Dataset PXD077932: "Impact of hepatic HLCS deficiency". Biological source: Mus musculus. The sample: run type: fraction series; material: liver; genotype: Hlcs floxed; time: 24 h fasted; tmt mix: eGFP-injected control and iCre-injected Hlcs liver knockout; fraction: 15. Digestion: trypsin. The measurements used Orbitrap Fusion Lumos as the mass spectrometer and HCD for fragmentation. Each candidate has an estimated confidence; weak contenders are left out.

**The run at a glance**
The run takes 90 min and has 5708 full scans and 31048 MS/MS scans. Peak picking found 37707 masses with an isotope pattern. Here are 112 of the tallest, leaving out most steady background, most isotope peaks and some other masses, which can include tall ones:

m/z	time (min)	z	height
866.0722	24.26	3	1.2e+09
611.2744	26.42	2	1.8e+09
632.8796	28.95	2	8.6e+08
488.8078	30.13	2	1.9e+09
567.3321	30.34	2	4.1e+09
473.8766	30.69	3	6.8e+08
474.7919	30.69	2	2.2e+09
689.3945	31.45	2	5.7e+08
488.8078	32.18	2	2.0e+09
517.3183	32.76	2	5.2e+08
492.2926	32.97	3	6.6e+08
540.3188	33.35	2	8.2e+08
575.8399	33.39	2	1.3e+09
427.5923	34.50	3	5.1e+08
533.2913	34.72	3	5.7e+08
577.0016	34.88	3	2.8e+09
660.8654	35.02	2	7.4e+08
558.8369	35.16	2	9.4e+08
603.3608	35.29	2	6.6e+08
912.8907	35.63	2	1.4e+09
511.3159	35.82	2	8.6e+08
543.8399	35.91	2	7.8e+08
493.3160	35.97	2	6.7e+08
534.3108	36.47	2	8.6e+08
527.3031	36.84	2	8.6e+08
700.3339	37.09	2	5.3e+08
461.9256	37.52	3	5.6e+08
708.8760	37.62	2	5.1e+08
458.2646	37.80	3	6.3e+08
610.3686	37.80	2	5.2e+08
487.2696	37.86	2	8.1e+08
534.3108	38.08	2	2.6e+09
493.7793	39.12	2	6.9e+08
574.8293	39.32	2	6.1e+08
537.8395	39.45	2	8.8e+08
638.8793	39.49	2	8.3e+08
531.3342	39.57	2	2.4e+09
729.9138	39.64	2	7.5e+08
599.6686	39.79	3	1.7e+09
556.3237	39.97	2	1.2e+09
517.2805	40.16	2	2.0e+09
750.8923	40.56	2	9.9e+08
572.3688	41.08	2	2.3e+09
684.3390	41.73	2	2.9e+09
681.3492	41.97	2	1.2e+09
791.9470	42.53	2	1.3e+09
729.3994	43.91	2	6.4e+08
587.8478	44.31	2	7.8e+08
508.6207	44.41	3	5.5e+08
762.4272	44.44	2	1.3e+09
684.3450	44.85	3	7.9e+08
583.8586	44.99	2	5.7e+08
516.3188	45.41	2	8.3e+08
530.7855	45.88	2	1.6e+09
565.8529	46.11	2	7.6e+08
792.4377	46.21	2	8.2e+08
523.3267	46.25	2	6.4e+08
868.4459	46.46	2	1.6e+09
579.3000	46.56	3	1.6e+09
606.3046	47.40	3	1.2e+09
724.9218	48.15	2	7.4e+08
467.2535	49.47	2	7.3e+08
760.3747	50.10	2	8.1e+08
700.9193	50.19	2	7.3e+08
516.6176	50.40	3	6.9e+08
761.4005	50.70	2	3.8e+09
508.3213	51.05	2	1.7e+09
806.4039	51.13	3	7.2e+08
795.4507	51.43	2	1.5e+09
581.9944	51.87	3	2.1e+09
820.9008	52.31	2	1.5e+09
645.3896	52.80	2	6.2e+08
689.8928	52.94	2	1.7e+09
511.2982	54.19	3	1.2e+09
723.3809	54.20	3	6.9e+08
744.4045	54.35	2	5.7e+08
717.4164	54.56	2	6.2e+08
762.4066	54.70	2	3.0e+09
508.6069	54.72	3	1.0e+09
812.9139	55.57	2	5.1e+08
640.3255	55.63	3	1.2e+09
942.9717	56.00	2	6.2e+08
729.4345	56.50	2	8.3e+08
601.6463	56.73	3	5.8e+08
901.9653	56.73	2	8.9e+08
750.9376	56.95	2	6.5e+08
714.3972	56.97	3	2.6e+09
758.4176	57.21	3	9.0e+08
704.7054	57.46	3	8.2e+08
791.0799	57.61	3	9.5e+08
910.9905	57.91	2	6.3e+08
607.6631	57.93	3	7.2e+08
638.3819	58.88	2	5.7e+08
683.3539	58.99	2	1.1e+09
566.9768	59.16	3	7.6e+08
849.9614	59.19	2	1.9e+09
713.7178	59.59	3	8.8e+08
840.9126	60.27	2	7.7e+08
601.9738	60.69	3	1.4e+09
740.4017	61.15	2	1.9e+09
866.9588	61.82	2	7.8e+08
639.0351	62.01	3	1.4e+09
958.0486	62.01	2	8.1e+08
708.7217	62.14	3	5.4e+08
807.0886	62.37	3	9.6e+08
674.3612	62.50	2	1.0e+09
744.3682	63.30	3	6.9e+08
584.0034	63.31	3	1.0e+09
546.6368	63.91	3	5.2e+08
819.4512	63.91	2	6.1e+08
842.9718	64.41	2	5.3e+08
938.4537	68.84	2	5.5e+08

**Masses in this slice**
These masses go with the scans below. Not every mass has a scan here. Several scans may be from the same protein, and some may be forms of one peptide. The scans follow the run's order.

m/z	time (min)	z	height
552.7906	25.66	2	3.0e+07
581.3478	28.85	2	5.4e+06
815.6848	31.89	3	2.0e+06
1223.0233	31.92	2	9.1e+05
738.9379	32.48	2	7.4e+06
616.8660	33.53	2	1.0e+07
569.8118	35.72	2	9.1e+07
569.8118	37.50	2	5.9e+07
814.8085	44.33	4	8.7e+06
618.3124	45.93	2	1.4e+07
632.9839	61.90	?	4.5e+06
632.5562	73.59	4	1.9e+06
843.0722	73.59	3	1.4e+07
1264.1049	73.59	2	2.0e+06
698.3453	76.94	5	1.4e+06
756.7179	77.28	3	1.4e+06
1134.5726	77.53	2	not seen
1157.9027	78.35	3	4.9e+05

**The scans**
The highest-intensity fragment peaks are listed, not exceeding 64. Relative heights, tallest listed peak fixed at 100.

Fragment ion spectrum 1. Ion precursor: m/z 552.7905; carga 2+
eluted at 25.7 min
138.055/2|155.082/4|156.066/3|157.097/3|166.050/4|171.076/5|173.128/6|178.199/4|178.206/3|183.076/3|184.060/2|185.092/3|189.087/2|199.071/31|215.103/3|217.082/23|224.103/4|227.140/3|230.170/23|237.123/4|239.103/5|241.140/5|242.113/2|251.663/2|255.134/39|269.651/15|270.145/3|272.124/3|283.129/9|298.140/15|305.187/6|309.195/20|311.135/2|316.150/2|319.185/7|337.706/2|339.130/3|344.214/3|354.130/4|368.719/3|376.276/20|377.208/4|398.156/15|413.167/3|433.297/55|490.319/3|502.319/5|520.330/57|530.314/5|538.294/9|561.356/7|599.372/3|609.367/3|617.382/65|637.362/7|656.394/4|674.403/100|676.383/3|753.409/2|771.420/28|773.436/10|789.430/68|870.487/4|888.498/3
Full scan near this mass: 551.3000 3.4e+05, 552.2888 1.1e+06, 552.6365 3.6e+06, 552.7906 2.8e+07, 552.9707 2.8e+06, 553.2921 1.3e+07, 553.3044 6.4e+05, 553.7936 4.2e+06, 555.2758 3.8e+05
Likeliest peptide: no confident match
Several fragments fit a peptide of similar m/z: [TMT6plex]-NHGVVM[Oxidation]PDANK[TMT6plex] (3+), giving 376.28 = y1; 490.32 = y2; 538.29 = b3; 561.36 = y3; 637.36 = b4; 676.38 = y4; 773.44 = y5

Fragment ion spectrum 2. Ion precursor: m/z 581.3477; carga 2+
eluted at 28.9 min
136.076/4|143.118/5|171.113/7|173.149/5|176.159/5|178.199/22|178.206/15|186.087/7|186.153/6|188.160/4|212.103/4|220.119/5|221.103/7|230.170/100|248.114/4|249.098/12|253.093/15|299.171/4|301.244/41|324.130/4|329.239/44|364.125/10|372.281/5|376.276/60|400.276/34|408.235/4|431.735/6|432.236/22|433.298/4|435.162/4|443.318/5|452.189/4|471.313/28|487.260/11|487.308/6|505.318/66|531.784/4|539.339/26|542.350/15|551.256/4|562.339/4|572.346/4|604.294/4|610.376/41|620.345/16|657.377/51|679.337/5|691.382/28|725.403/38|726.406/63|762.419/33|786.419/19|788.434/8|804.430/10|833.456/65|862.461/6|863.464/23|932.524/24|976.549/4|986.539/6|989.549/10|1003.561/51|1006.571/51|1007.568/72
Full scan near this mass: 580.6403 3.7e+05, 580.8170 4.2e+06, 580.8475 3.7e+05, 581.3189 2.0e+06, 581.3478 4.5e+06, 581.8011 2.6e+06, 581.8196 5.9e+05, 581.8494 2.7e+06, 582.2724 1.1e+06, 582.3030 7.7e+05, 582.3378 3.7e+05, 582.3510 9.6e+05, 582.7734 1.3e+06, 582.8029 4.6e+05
Likeliest peptide: [TMT6plex]-VAAADEK[TMT6plex]
ID confidence: 99%
Fragment annotation: 230.17 = cleaved tag; 301.24 = a1; 329.24 = b1; 372.28 = a2; 376.28 = y1; 400.28 = b2; 443.32 = a3; 471.31 = b3; 487.31 = y2-H2O; 505.32 = y2; 542.35 = b4; 572.35 = prec-H2O++; 620.35 = y3; 657.38 = b5; 691.38 = y4; 762.42 = y5; 786.42 = b6; 833.46 = y6

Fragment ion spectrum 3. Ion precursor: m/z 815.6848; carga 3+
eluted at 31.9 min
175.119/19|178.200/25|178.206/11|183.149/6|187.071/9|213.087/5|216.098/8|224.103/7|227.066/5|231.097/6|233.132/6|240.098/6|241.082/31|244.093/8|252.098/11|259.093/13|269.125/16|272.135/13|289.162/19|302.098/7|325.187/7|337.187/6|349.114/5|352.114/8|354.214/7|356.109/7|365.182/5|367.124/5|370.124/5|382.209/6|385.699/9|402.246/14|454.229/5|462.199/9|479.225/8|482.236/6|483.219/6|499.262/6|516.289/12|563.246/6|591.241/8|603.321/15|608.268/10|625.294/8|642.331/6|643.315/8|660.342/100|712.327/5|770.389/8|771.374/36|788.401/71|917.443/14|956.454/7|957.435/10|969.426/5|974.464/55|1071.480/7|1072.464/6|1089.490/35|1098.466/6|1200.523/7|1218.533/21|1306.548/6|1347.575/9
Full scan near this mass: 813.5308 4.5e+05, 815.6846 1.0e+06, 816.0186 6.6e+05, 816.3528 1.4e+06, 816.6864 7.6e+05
Likeliest peptide: NGPLNESQEEEEDGEQGSNLNR
ID confidence: 99%
Fragment annotation: 175.12 = y1; 187.07 = internal-GE; 216.10 = internal-SQ; 231.10 = internal-EE-CO; 241.08 = internal-EE-H2O; 244.09 = internal-NE; 252.10 = b3-NH3; 259.09 = internal-EE; 269.13 = b3; 272.14 = y2-NH3; 289.16 = y2; 302.10 = internal-EDG; 325.19 = internal-PLN; 354.21 = a4; 365.18 = b4-NH3; 382.21 = b4; 385.70 = y7-H2O++; 402.25 = y3; 454.23 = internal-PLNE; 479.23 = b5-NH3; 499.26 = y4-NH3; 516.29 = y4; 603.32 = y5; 608.27 = b6-NH3; 625.29 = b6; 642.33 = y6-H2O; 643.32 = y6-NH3; 660.34 = y6; 712.33 = b7; 770.39 = y7-H2O; 771.37 = y7-NH3; 788.40 = y7; 917.44 = y8; 956.45 = y9-H2O; 957.44 = y9-NH3; 969.43 = b9; 974.46 = y9; 1071.48 = y10-H2O; 1072.46 = y10-NH3; 1089.49 = y10; 1098.47 = b10; 1200.52 = y11-H2O; 1218.53 = y11; 1347.58 = y12

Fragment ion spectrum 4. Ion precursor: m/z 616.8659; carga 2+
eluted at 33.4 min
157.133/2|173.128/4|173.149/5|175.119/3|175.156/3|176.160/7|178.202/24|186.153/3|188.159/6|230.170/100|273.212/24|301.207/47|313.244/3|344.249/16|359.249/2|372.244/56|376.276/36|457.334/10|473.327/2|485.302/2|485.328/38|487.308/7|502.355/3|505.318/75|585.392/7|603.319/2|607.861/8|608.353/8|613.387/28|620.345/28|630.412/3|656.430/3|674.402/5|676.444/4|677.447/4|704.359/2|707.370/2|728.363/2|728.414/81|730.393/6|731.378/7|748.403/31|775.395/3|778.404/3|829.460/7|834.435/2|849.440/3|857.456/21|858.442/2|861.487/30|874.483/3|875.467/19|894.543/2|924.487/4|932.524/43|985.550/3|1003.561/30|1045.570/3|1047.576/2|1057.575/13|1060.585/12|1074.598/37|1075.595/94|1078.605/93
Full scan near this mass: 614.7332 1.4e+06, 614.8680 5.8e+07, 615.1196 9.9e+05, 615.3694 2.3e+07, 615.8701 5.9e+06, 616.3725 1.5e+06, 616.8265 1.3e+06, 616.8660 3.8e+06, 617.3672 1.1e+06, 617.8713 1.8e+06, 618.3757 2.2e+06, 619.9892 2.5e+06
Likeliest peptide: [TMT6plex]-AALQDEK[TMT6plex]
ID confidence: 99%
Fragment annotation: 230.17 = cleaved tag; 273.21 = a1; 301.21 = b1; 344.25 = a2; 359.25 = y1-NH3; 372.24 = b2; 376.28 = y1; 457.33 = a3; 485.33 = b3; 487.31 = y2-H2O; 505.32 = y2; 585.39 = a4; 603.32 = y3-NH3; 607.86 = prec-H2O++; 608.35 = prec-NH3++; 613.39 = b4; 620.35 = y3; 728.41 = b5; 730.39 = y4-H2O; 731.38 = y4-NH3; 748.40 = y4; 829.46 = a6; 857.46 = b6; 861.49 = y5; 932.52 = y6

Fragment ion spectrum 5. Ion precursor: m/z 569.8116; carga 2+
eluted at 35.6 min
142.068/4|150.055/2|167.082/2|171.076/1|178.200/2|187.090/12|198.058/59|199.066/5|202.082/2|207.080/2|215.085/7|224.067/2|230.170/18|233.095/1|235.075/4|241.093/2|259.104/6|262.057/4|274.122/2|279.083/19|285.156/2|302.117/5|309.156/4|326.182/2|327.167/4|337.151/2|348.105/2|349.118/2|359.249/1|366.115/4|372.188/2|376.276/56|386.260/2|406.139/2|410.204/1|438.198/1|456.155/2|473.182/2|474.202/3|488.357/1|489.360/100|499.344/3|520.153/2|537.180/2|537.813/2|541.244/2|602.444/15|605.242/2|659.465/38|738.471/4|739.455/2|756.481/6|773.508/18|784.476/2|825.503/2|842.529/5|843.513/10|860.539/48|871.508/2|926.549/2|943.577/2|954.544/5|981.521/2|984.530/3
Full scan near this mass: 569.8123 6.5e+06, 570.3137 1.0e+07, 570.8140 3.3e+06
Likeliest peptide: MM[Oxidation]SNGILK[TMT6plex]
ID confidence: 75%
Lower-ranked matches: M[Oxidation]MSNGILK[TMT6plex], 20%
The peaks do not settle the modification site.
Fragment annotation for the leading candidate: 202.08 = internal-SN; 207.08 = internal-M[Oxidation]S-CO; 215.09 = b2-CH4SO; 230.17 = cleaved tag; 235.08 = internal-M[Oxidation]S; 241.09 = internal-SNG-H2O; 259.10 = internal-SNG; 279.08 = b2; 285.16 = internal-NGI; 302.12 = b3-CH4SO; 348.11 = b3-H2O; 349.12 = internal-M[Oxidation]SN; 359.25 = y1-NH3; 366.12 = b3; 372.19 = internal-SNGI; 376.28 = y1; 406.14 = internal-M[Oxidation]SNG; 473.18 = b5-CH4SO; 489.36 = y2; 520.15 = b5-NH3; 537.18 = b5; 537.81 = prec-CH4SO++; 602.44 = y3; 659.47 = y4; 756.48 = y5-NH3; 773.51 = y5; 842.53 = y6-H2O; 843.51 = y6-NH3; 860.54 = y6; 943.58 = y7-CH4SO

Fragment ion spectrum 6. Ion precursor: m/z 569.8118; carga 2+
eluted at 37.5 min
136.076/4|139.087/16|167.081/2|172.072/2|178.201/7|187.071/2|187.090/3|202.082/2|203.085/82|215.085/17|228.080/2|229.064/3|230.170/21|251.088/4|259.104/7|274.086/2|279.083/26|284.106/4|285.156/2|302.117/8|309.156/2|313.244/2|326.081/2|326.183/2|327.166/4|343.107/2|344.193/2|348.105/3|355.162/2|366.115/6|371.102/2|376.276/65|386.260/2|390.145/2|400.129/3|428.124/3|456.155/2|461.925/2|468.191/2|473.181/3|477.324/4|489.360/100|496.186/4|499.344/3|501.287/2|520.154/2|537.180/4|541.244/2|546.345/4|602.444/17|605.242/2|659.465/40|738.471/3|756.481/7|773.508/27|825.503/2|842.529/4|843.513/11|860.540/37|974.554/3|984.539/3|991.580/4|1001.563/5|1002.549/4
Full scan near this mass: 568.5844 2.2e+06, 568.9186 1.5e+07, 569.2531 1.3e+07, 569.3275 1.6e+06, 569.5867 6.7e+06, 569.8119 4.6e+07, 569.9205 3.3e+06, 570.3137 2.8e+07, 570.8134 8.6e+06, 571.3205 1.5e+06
Likeliest peptide: M[Oxidation]MSNGILK[TMT6plex]
ID confidence: 95%
Fragment annotation: 172.07 = internal-NG; 202.08 = internal-SN; 215.09 = b2-CH4SO; 230.17 = cleaved tag; 251.09 = a2; 259.10 = internal-SNG; 279.08 = b2; 285.16 = internal-NGI; 302.12 = b3-CH4SO; 348.11 = b3-H2O; 366.12 = b3; 376.28 = y1; 390.15 = internal-MSNG; 473.18 = b5-CH4SO; 489.36 = y2; 520.15 = b5-NH3; 537.18 = b5; 602.44 = y3; 659.47 = y4; 756.48 = y5-NH3; 773.51 = y5; 842.53 = y6-H2O; 843.51 = y6-NH3; 860.54 = y6; 974.55 = y7-NH3; 991.58 = y7

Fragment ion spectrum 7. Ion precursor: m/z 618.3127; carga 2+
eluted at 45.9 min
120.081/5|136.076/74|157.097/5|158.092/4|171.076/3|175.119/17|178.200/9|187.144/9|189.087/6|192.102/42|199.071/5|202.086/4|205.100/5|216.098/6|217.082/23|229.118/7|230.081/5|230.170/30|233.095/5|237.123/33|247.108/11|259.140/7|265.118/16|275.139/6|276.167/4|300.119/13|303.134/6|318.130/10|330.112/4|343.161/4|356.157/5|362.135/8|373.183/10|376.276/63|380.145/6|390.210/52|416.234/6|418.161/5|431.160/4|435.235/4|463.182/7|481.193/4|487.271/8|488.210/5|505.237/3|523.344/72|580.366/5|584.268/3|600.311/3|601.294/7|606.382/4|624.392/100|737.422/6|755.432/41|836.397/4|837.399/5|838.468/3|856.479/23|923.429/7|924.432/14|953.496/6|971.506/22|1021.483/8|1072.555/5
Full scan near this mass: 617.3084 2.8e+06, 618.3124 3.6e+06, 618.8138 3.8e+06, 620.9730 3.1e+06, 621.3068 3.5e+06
Likeliest peptide: YTDTMTFK[TMT6plex]
ID confidence: 99%
Fragment annotation: 120.08 = F immonium; 136.08 = Y immonium; 189.09 = internal-TD-CO; 199.07 = internal-TD-H2O; 205.10 = internal-TM-CO; 217.08 = internal-TD; 230.17 = cleaved tag; 233.10 = internal-TM; 237.12 = a2; 247.11 = b2-H2O; 265.12 = b2; 300.12 = internal-TDT-H2O; 318.13 = internal-TDT; 362.14 = b3-H2O; 376.28 = y1; 380.15 = b3; 463.18 = b4-H2O; 481.19 = b4; 523.34 = y2; 606.38 = y3-H2O; 624.39 = y3; 737.42 = y4-H2O; 755.43 = y4; 838.47 = y5-H2O; 856.48 = y5; 953.50 = y6-H2O; 971.51 = y6; 1072.56 = y7

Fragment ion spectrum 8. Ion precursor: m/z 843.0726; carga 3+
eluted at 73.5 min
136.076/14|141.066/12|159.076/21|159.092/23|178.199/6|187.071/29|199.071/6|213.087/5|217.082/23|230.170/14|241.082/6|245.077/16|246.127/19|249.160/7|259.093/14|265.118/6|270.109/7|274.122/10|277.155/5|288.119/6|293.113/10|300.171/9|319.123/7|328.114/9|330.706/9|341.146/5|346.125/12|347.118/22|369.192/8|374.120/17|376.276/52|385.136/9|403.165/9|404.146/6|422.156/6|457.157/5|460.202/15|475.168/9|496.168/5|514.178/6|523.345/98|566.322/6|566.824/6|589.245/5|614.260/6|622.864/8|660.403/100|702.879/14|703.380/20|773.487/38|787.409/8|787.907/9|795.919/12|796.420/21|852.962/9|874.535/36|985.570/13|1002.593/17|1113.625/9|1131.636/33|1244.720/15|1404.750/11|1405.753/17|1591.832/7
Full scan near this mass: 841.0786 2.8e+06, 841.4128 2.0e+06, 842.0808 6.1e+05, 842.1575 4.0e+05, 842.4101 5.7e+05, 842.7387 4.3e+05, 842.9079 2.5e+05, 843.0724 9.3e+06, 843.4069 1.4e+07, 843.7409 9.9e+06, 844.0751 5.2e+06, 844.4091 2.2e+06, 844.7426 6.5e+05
Likeliest peptide: GETDEEYLWC[Carbamidomethyl]IEQTLHFK[TMT6plex]
ID confidence: 99%
Fragment annotation: 136.08 = Y immonium; 159.08 = a2; 159.09 = W immonium; 187.07 = b2; 199.07 = internal-TD-H2O; 217.08 = internal-TD; 230.17 = cleaved tag; 241.08 = internal-EE-H2O; 245.08 = internal-DE; 246.13 = internal-C[Carbamidomethyl]I-CO; 249.16 = internal-YL-CO; 259.09 = internal-EE; 265.12 = internal-EY-CO; 270.11 = b3-H2O; 274.12 = internal-C[Carbamidomethyl]I; 277.16 = internal-YL; 288.12 = b3; 293.11 = internal-EY; 300.17 = internal-LW; 319.12 = internal-WC[Carbamidomethyl]-CO; 328.11 = internal-ETD-H2O; 330.71 = y3++; 346.13 = internal-ETD; 347.12 = internal-WC[Carbamidomethyl]; 374.12 = internal-DEE; 376.28 = y1; 385.14 = b4-H2O; 403.17 = internal-C[Carbamidomethyl]IE; 404.15 = internal-EEY-H2O; 422.16 = internal-EEY; 460.20 = internal-LWC[Carbamidomethyl]; 475.17 = internal-ETDE; 514.18 = b5-H2O; 523.35 = y2; 566.32 = y7++; 566.82 = y7++ 13C; 589.25 = internal-WC[Carbamidomethyl]IE; 622.86 = y8++; 660.40 = y3; 702.88 = y9++; 703.38 = y9++ 13C; 773.49 = y4; 787.41 = y10-NH3++; 787.91 = y10-NH3++ 13C; 795.92 = y10++; 796.42 = y10++ 13C; 874.54 = y5; 985.57 = y6-NH3; 1002.59 = y6; 1113.63 = y7-H2O; 1131.64 = y7; 1244.72 = y8; 1404.75 = y9; 1405.75 = y9 13C

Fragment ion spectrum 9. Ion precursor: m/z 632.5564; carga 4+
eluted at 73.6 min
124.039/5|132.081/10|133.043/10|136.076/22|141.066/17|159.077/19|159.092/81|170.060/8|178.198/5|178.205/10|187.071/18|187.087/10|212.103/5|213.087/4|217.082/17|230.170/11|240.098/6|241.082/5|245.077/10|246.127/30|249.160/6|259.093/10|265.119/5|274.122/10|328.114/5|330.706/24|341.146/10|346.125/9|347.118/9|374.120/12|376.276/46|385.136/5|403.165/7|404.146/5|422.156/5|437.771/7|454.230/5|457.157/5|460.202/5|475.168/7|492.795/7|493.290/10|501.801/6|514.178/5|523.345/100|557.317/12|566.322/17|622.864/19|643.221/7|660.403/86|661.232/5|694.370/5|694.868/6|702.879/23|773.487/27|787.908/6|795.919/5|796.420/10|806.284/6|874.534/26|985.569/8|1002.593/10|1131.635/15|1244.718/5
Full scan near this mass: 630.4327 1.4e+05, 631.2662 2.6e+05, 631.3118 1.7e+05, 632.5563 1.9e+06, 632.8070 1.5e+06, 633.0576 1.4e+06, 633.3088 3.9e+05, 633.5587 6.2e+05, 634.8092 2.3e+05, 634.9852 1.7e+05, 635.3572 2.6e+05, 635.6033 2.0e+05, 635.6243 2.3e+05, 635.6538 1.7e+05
The same neutral mass as scan 8, at another charge and at about the same time. The peaks in common include that scan's y5, y6, y7, y7++, y8, y8++, y9++ and y10++.
Likeliest peptide: GETDEEYLWC[Carbamidomethyl]IEQTLHFK[TMT6plex]
ID confidence: 99%
Fragment annotation: 133.04 = C(cam) immonium; 136.08 = Y immonium; 159.08 = a2; 159.09 = W immonium; 187.07 = b2; 217.08 = internal-TD; 230.17 = cleaved tag; 241.08 = internal-EE-H2O; 245.08 = internal-DE; 246.13 = internal-C[Carbamidomethyl]I-CO; 259.09 = internal-EE; 274.12 = internal-C[Carbamidomethyl]I; 328.11 = internal-ETD-H2O; 330.71 = y3++; 346.13 = internal-ETD; 347.12 = internal-WC[Carbamidomethyl]; 374.12 = internal-DEE; 376.28 = y1; 385.14 = b4-H2O; 403.17 = internal-C[Carbamidomethyl]IE; 404.15 = internal-EEY-H2O; 422.16 = internal-EEY; 437.77 = y5++; 460.20 = internal-LWC[Carbamidomethyl]; 475.17 = internal-ETDE; 492.80 = y6-H2O++; 493.29 = y6-NH3++; 501.80 = y6++; 514.18 = b5-H2O; 523.35 = y2; 557.32 = y7-H2O++; 566.32 = y7++; 622.86 = y8++; 643.22 = b6-H2O; 660.40 = y3; 661.23 = b6; 694.37 = y9-NH3++; 694.87 = y9-NH3++ 13C; 702.88 = y9++; 773.49 = y4; 795.92 = y10++; 806.28 = b7-H2O; 874.53 = y5; 985.57 = y6-NH3; 1002.59 = y6; 1131.64 = y7; 1244.72 = y8

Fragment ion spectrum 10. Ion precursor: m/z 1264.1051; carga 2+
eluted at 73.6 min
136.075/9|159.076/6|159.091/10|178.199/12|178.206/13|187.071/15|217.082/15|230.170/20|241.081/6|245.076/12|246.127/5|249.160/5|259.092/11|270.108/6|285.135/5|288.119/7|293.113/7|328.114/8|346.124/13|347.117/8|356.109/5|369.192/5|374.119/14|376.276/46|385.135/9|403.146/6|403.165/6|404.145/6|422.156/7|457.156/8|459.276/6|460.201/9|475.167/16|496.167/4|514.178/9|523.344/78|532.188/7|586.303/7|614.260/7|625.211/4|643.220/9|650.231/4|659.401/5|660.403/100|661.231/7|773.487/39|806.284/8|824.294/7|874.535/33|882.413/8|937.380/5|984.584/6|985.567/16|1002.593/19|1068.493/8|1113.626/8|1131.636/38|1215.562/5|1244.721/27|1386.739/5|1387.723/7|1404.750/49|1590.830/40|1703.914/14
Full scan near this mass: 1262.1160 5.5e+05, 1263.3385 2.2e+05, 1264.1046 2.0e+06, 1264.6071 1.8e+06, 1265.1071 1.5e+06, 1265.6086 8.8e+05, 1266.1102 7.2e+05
The same neutral mass as scan 8, at another charge and at about the same time. The peaks in common include that scan's y2, y3, y4, y5, y6, y7, y8 and y9.
Likeliest peptide: GETDEEYLWC[Carbamidomethyl]IEQTLHFK[TMT6plex]
ID confidence: 99%
Fragment annotation: 136.08 = Y immonium; 159.08 = a2; 159.09 = W immonium; 187.07 = b2; 217.08 = internal-TD; 230.17 = cleaved tag; 241.08 = internal-EE-H2O; 245.08 = internal-DE; 259.09 = internal-EE; 270.11 = b3-H2O; 285.14 = internal-HF; 288.12 = b3; 293.11 = internal-EY; 328.11 = internal-ETD-H2O; 346.12 = internal-ETD; 347.12 = internal-WC[Carbamidomethyl]; 356.11 = internal-DEE-H2O; 374.12 = internal-DEE; 376.28 = y1; 385.14 = b4-H2O; 403.15 = b4; 403.17 = internal-C[Carbamidomethyl]IE; 404.15 = internal-EEY-H2O; 422.16 = internal-EEY; 460.20 = internal-LWC[Carbamidomethyl]; 475.17 = internal-ETDE; 514.18 = b5-H2O; 523.34 = y2; 532.19 = b5; 643.22 = b6-H2O; 660.40 = y3; 661.23 = b6; 773.49 = y4; 806.28 = b7-H2O; 824.29 = b7; 874.54 = y5; 937.38 = b8; 984.58 = y6-H2O; 985.57 = y6-NH3; 1002.59 = y6; 1113.63 = y7-H2O; 1131.64 = y7; 1244.72 = y8; 1386.74 = y9-H2O; 1387.72 = y9-NH3; 1404.75 = y9; 1590.83 = y10; 1703.91 = y11

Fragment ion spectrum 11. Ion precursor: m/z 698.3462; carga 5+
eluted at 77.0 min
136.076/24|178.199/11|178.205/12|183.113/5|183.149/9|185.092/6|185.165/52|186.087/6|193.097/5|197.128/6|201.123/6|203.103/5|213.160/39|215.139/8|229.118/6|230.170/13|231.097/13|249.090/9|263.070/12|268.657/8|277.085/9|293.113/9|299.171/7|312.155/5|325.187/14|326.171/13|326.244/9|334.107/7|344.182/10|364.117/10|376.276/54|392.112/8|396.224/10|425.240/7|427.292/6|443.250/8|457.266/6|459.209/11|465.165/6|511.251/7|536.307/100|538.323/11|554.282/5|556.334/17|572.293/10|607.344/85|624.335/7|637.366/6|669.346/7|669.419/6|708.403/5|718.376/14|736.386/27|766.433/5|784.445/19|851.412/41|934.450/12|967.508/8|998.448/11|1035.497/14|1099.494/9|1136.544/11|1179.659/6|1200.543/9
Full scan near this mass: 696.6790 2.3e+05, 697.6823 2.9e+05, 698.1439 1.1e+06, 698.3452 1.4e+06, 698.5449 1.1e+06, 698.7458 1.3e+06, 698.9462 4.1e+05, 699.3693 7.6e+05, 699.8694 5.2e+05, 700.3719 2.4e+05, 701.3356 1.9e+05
Likeliest peptide: [TMT6plex]-ITEIDPINALQAAMEGYEVTTM[Oxidation]DEAC[Carbamidomethyl]K[TMT6plex]
ID confidence: 90%
Fragment annotation: 136.08 = Y immonium; 183.11 = internal-VT-H2O; 185.09 = internal-TT-H2O; 186.09 = internal-NA; 201.12 = internal-VT; 203.10 = internal-TT; 229.12 = internal-ID; 230.17 = cleaved tag; 231.10 = internal-TE; 249.09 = internal-TM[Oxidation]; 263.07 = internal-M[Oxidation]D; 268.66 = y2++; 293.11 = internal-YE; 299.17 = internal-INA; 325.19 = internal-PIN; 326.17 = internal-IDP; 344.18 = internal-TEI; 364.12 = internal-TM[Oxidation]D; 376.28 = y1; 392.11 = internal-M[Oxidation]DE; 396.22 = internal-PINA; 459.21 = internal-TEID; 465.17 = internal-TTM[Oxidation]D; 536.31 = y2; 607.34 = y3; 637.37 = internal-PINALQ; 718.38 = y4-H2O; 736.39 = y4; 851.41 = y5; 934.45 = y6-CH4SO; 998.45 = y6; 1035.50 = y7-CH4SO; 1099.49 = y7; 1136.54 = y8-CH4SO; 1200.54 = y8

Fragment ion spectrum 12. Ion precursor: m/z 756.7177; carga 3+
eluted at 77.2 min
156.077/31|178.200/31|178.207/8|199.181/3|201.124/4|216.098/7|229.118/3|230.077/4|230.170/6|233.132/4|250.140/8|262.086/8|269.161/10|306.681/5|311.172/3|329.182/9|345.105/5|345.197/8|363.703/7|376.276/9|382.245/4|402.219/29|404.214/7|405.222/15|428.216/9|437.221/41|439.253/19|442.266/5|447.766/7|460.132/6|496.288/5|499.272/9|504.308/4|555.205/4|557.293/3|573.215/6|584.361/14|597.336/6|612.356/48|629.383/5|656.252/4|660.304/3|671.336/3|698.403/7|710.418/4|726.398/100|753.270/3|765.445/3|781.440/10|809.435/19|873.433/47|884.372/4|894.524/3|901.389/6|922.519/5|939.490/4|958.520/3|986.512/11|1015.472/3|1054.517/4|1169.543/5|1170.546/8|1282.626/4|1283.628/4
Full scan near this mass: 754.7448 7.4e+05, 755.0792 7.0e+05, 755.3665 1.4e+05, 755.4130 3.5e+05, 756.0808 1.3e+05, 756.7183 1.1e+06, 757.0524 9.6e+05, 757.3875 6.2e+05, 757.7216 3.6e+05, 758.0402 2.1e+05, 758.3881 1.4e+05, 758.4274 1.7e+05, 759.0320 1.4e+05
Likeliest peptide: [TMT6plex]-DGPLNM[Oxidation]ILDDGGDLTNLIH
ID confidence: 99%
Fragment annotation: 156.08 = y1; 201.12 = internal-LD-CO; 216.10 = internal-TN; 229.12 = internal-LD; 230.08 = internal-DGG; 230.17 = cleaved tag; 262.09 = internal-NM[Oxidation]; 269.16 = y2; 311.17 = internal-LTN-H2O; 329.18 = internal-LTN; 345.11 = internal-DDGG; 345.20 = b1; 382.25 = y3; 402.22 = b2; 442.27 = internal-LTNL; 496.29 = y4; 499.27 = b3; 584.36 = a4; 597.34 = y5; 612.36 = b4; 698.40 = a5; 710.42 = y6; 726.40 = b5; 809.44 = b6-CH4SO; 873.43 = b6; 922.52 = b7-CH4SO; 939.49 = y9; 958.52 = a7; 986.51 = b7; 1054.52 = y10; 1169.54 = y11; 1170.55 = y11 13C; 1282.63 = y12; 1283.63 = y12 13C

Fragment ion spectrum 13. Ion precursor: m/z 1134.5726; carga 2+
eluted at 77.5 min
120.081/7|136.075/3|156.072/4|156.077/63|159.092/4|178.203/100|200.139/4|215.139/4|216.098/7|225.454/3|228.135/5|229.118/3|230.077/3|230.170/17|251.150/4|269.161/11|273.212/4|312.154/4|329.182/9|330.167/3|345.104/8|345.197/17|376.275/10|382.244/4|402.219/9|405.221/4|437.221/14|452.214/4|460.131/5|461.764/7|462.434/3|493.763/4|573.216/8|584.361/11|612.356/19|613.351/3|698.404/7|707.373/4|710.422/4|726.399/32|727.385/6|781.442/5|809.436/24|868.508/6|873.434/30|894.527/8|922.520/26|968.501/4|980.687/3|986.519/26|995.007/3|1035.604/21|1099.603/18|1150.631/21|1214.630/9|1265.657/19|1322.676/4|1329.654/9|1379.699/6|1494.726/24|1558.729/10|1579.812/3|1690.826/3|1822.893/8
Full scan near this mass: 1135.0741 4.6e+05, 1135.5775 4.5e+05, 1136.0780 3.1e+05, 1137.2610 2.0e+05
Same neutral mass as scan 12, at another charge and at about the same time. Recurring here: scan 12's b4, b5, b6, b7, y1, y2, y3 and y6.
Likeliest peptide: [TMT6plex]-DGPLNM[Oxidation]ILDDGGDLTNLIH
ID confidence: 99%
Fragment annotation: 156.08 = y1; 230.08 = internal-DGG; 230.17 = cleaved tag; 251.15 = y2-H2O; 269.16 = y2; 312.15 = internal-DLT-H2O; 329.18 = internal-LTN; 330.17 = internal-DLT; 345.10 = internal-DDGG; 345.20 = b1; 382.24 = y3; 402.22 = b2; 584.36 = a4; 612.36 = b4; 698.40 = a5; 710.42 = y6; 726.40 = b5; 809.44 = b6-CH4SO; 873.43 = b6; 922.52 = b7-CH4SO; 968.50 = b7-H2O; 986.52 = b7; 1035.60 = b8-CH4SO; 1099.60 = b8; 1150.63 = b9-CH4SO; 1214.63 = b9; 1265.66 = b10-CH4SO; 1322.68 = b11-CH4SO; 1329.65 = b10; 1379.70 = b12-CH4SO; 1494.73 = b13-CH4SO; 1558.73 = b13; 1822.89 = b16-CH4SO

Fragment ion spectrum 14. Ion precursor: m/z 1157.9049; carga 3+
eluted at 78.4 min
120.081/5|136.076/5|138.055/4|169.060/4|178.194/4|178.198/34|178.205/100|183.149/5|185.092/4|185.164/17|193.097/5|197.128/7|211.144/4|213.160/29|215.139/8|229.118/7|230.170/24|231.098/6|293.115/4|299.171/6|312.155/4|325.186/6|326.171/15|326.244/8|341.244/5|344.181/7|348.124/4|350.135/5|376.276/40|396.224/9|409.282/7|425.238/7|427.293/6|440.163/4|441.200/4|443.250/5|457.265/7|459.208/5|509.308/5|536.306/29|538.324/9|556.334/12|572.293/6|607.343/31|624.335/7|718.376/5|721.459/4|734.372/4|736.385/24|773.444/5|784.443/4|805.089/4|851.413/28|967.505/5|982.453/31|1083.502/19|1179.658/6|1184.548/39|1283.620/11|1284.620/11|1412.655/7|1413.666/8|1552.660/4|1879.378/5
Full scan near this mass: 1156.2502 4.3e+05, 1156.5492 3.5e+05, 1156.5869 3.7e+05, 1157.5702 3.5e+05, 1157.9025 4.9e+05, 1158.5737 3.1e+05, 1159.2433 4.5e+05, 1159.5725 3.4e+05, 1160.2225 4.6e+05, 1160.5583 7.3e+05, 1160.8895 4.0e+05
Compared with scan 11, this peptide measures about 16.00 Da lighter. The peaks in common include that scan's y1, y2, y3, y4 and y5. Shifted by that mass: scan 11's y6 to 982.45, y7 to 1083.50, y8 to 1184.55.
Likeliest peptide: [TMT6plex]-ITEIDPINALQAAMEGYEVTTMDEAC[Carbamidomethyl]K[TMT6plex]
ID confidence: 90%
Fragment annotation: 136.08 = Y immonium; 230.17 = cleaved tag; 299.17 = internal-INA; 325.19 = internal-PIN; 326.17 = internal-IDP; 344.18 = internal-TEI; 348.12 = internal-TMD; 350.14 = internal-EGY; 376.28 = y1; 396.22 = internal-PINA; 459.21 = internal-TEID; 509.31 = internal-PINAL; 536.31 = y2; 607.34 = y3; 718.38 = y4-H2O; 736.39 = y4; 851.41 = y5; 982.45 = y6; 1083.50 = y7; 1184.55 = y8; 1283.62 = y9; 1284.62 = y9 13C; 1412.66 = y10; 1413.67 = y10 13C

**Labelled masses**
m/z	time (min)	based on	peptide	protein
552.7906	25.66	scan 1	unlabelled	-
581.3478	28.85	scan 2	[TMT6plex]-VAAADEK[TMT6plex]	Taok3
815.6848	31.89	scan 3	NGPLNESQEEEEDGEQGSNLNR	Taok3
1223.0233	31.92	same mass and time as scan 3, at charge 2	NGPLNESQEEEEDGEQGSNLNR	Taok3
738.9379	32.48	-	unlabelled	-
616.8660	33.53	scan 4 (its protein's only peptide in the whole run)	[TMT6plex]-AALQDEK[TMT6plex]	Cyp4b1 (rests on one peptide)
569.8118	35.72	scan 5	MM[Oxidation]SNGILK[TMT6plex] (site uncertain)	Ahcy
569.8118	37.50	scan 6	M[Oxidation]MSNGILK[TMT6plex]	Ahcy
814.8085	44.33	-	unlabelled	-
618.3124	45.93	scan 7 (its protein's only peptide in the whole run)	YTDTMTFK[TMT6plex]	Ugt1a9 (rests on one peptide)
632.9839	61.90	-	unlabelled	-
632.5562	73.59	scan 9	GETDEEYLWC[Carbamidomethyl]IEQTLHFK[TMT6plex]	Ahcy
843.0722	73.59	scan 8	GETDEEYLWC[Carbamidomethyl]IEQTLHFK[TMT6plex]	Ahcy
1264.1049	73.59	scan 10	GETDEEYLWC[Carbamidomethyl]IEQTLHFK[TMT6plex]	Ahcy
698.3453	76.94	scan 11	[TMT6plex]-ITEIDPINALQAAMEGYEVTTM[Oxidation]DEAC[Carbamidomethyl]K[TMT6plex]	Ahcy
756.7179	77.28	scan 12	[TMT6plex]-DGPLNM[Oxidation]ILDDGGDLTNLIH	Ahcy
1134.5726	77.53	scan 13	[TMT6plex]-DGPLNM[Oxidation]ILDDGGDLTNLIH	Ahcy
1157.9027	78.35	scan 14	[TMT6plex]-ITEIDPINALQAAMEGYEVTTMDEAC[Carbamidomethyl]K[TMT6plex]	Ahcy

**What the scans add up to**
- Scans 2 and 3: 2 peptides of Serine/threonine-protein kinase TAO3 (Taok3, Q8BYC6). These scans cover residues 318-339 and 525-531 of its 898 residues.
- Scans 5, 6, 8, 9, 10, 11, 12, 13 and 14: 4 peptides of Adenosylhomocysteinase (Ahcy, P50247). These scans cover residues 104-140, 167-174 and 241-267 of its 432 residues.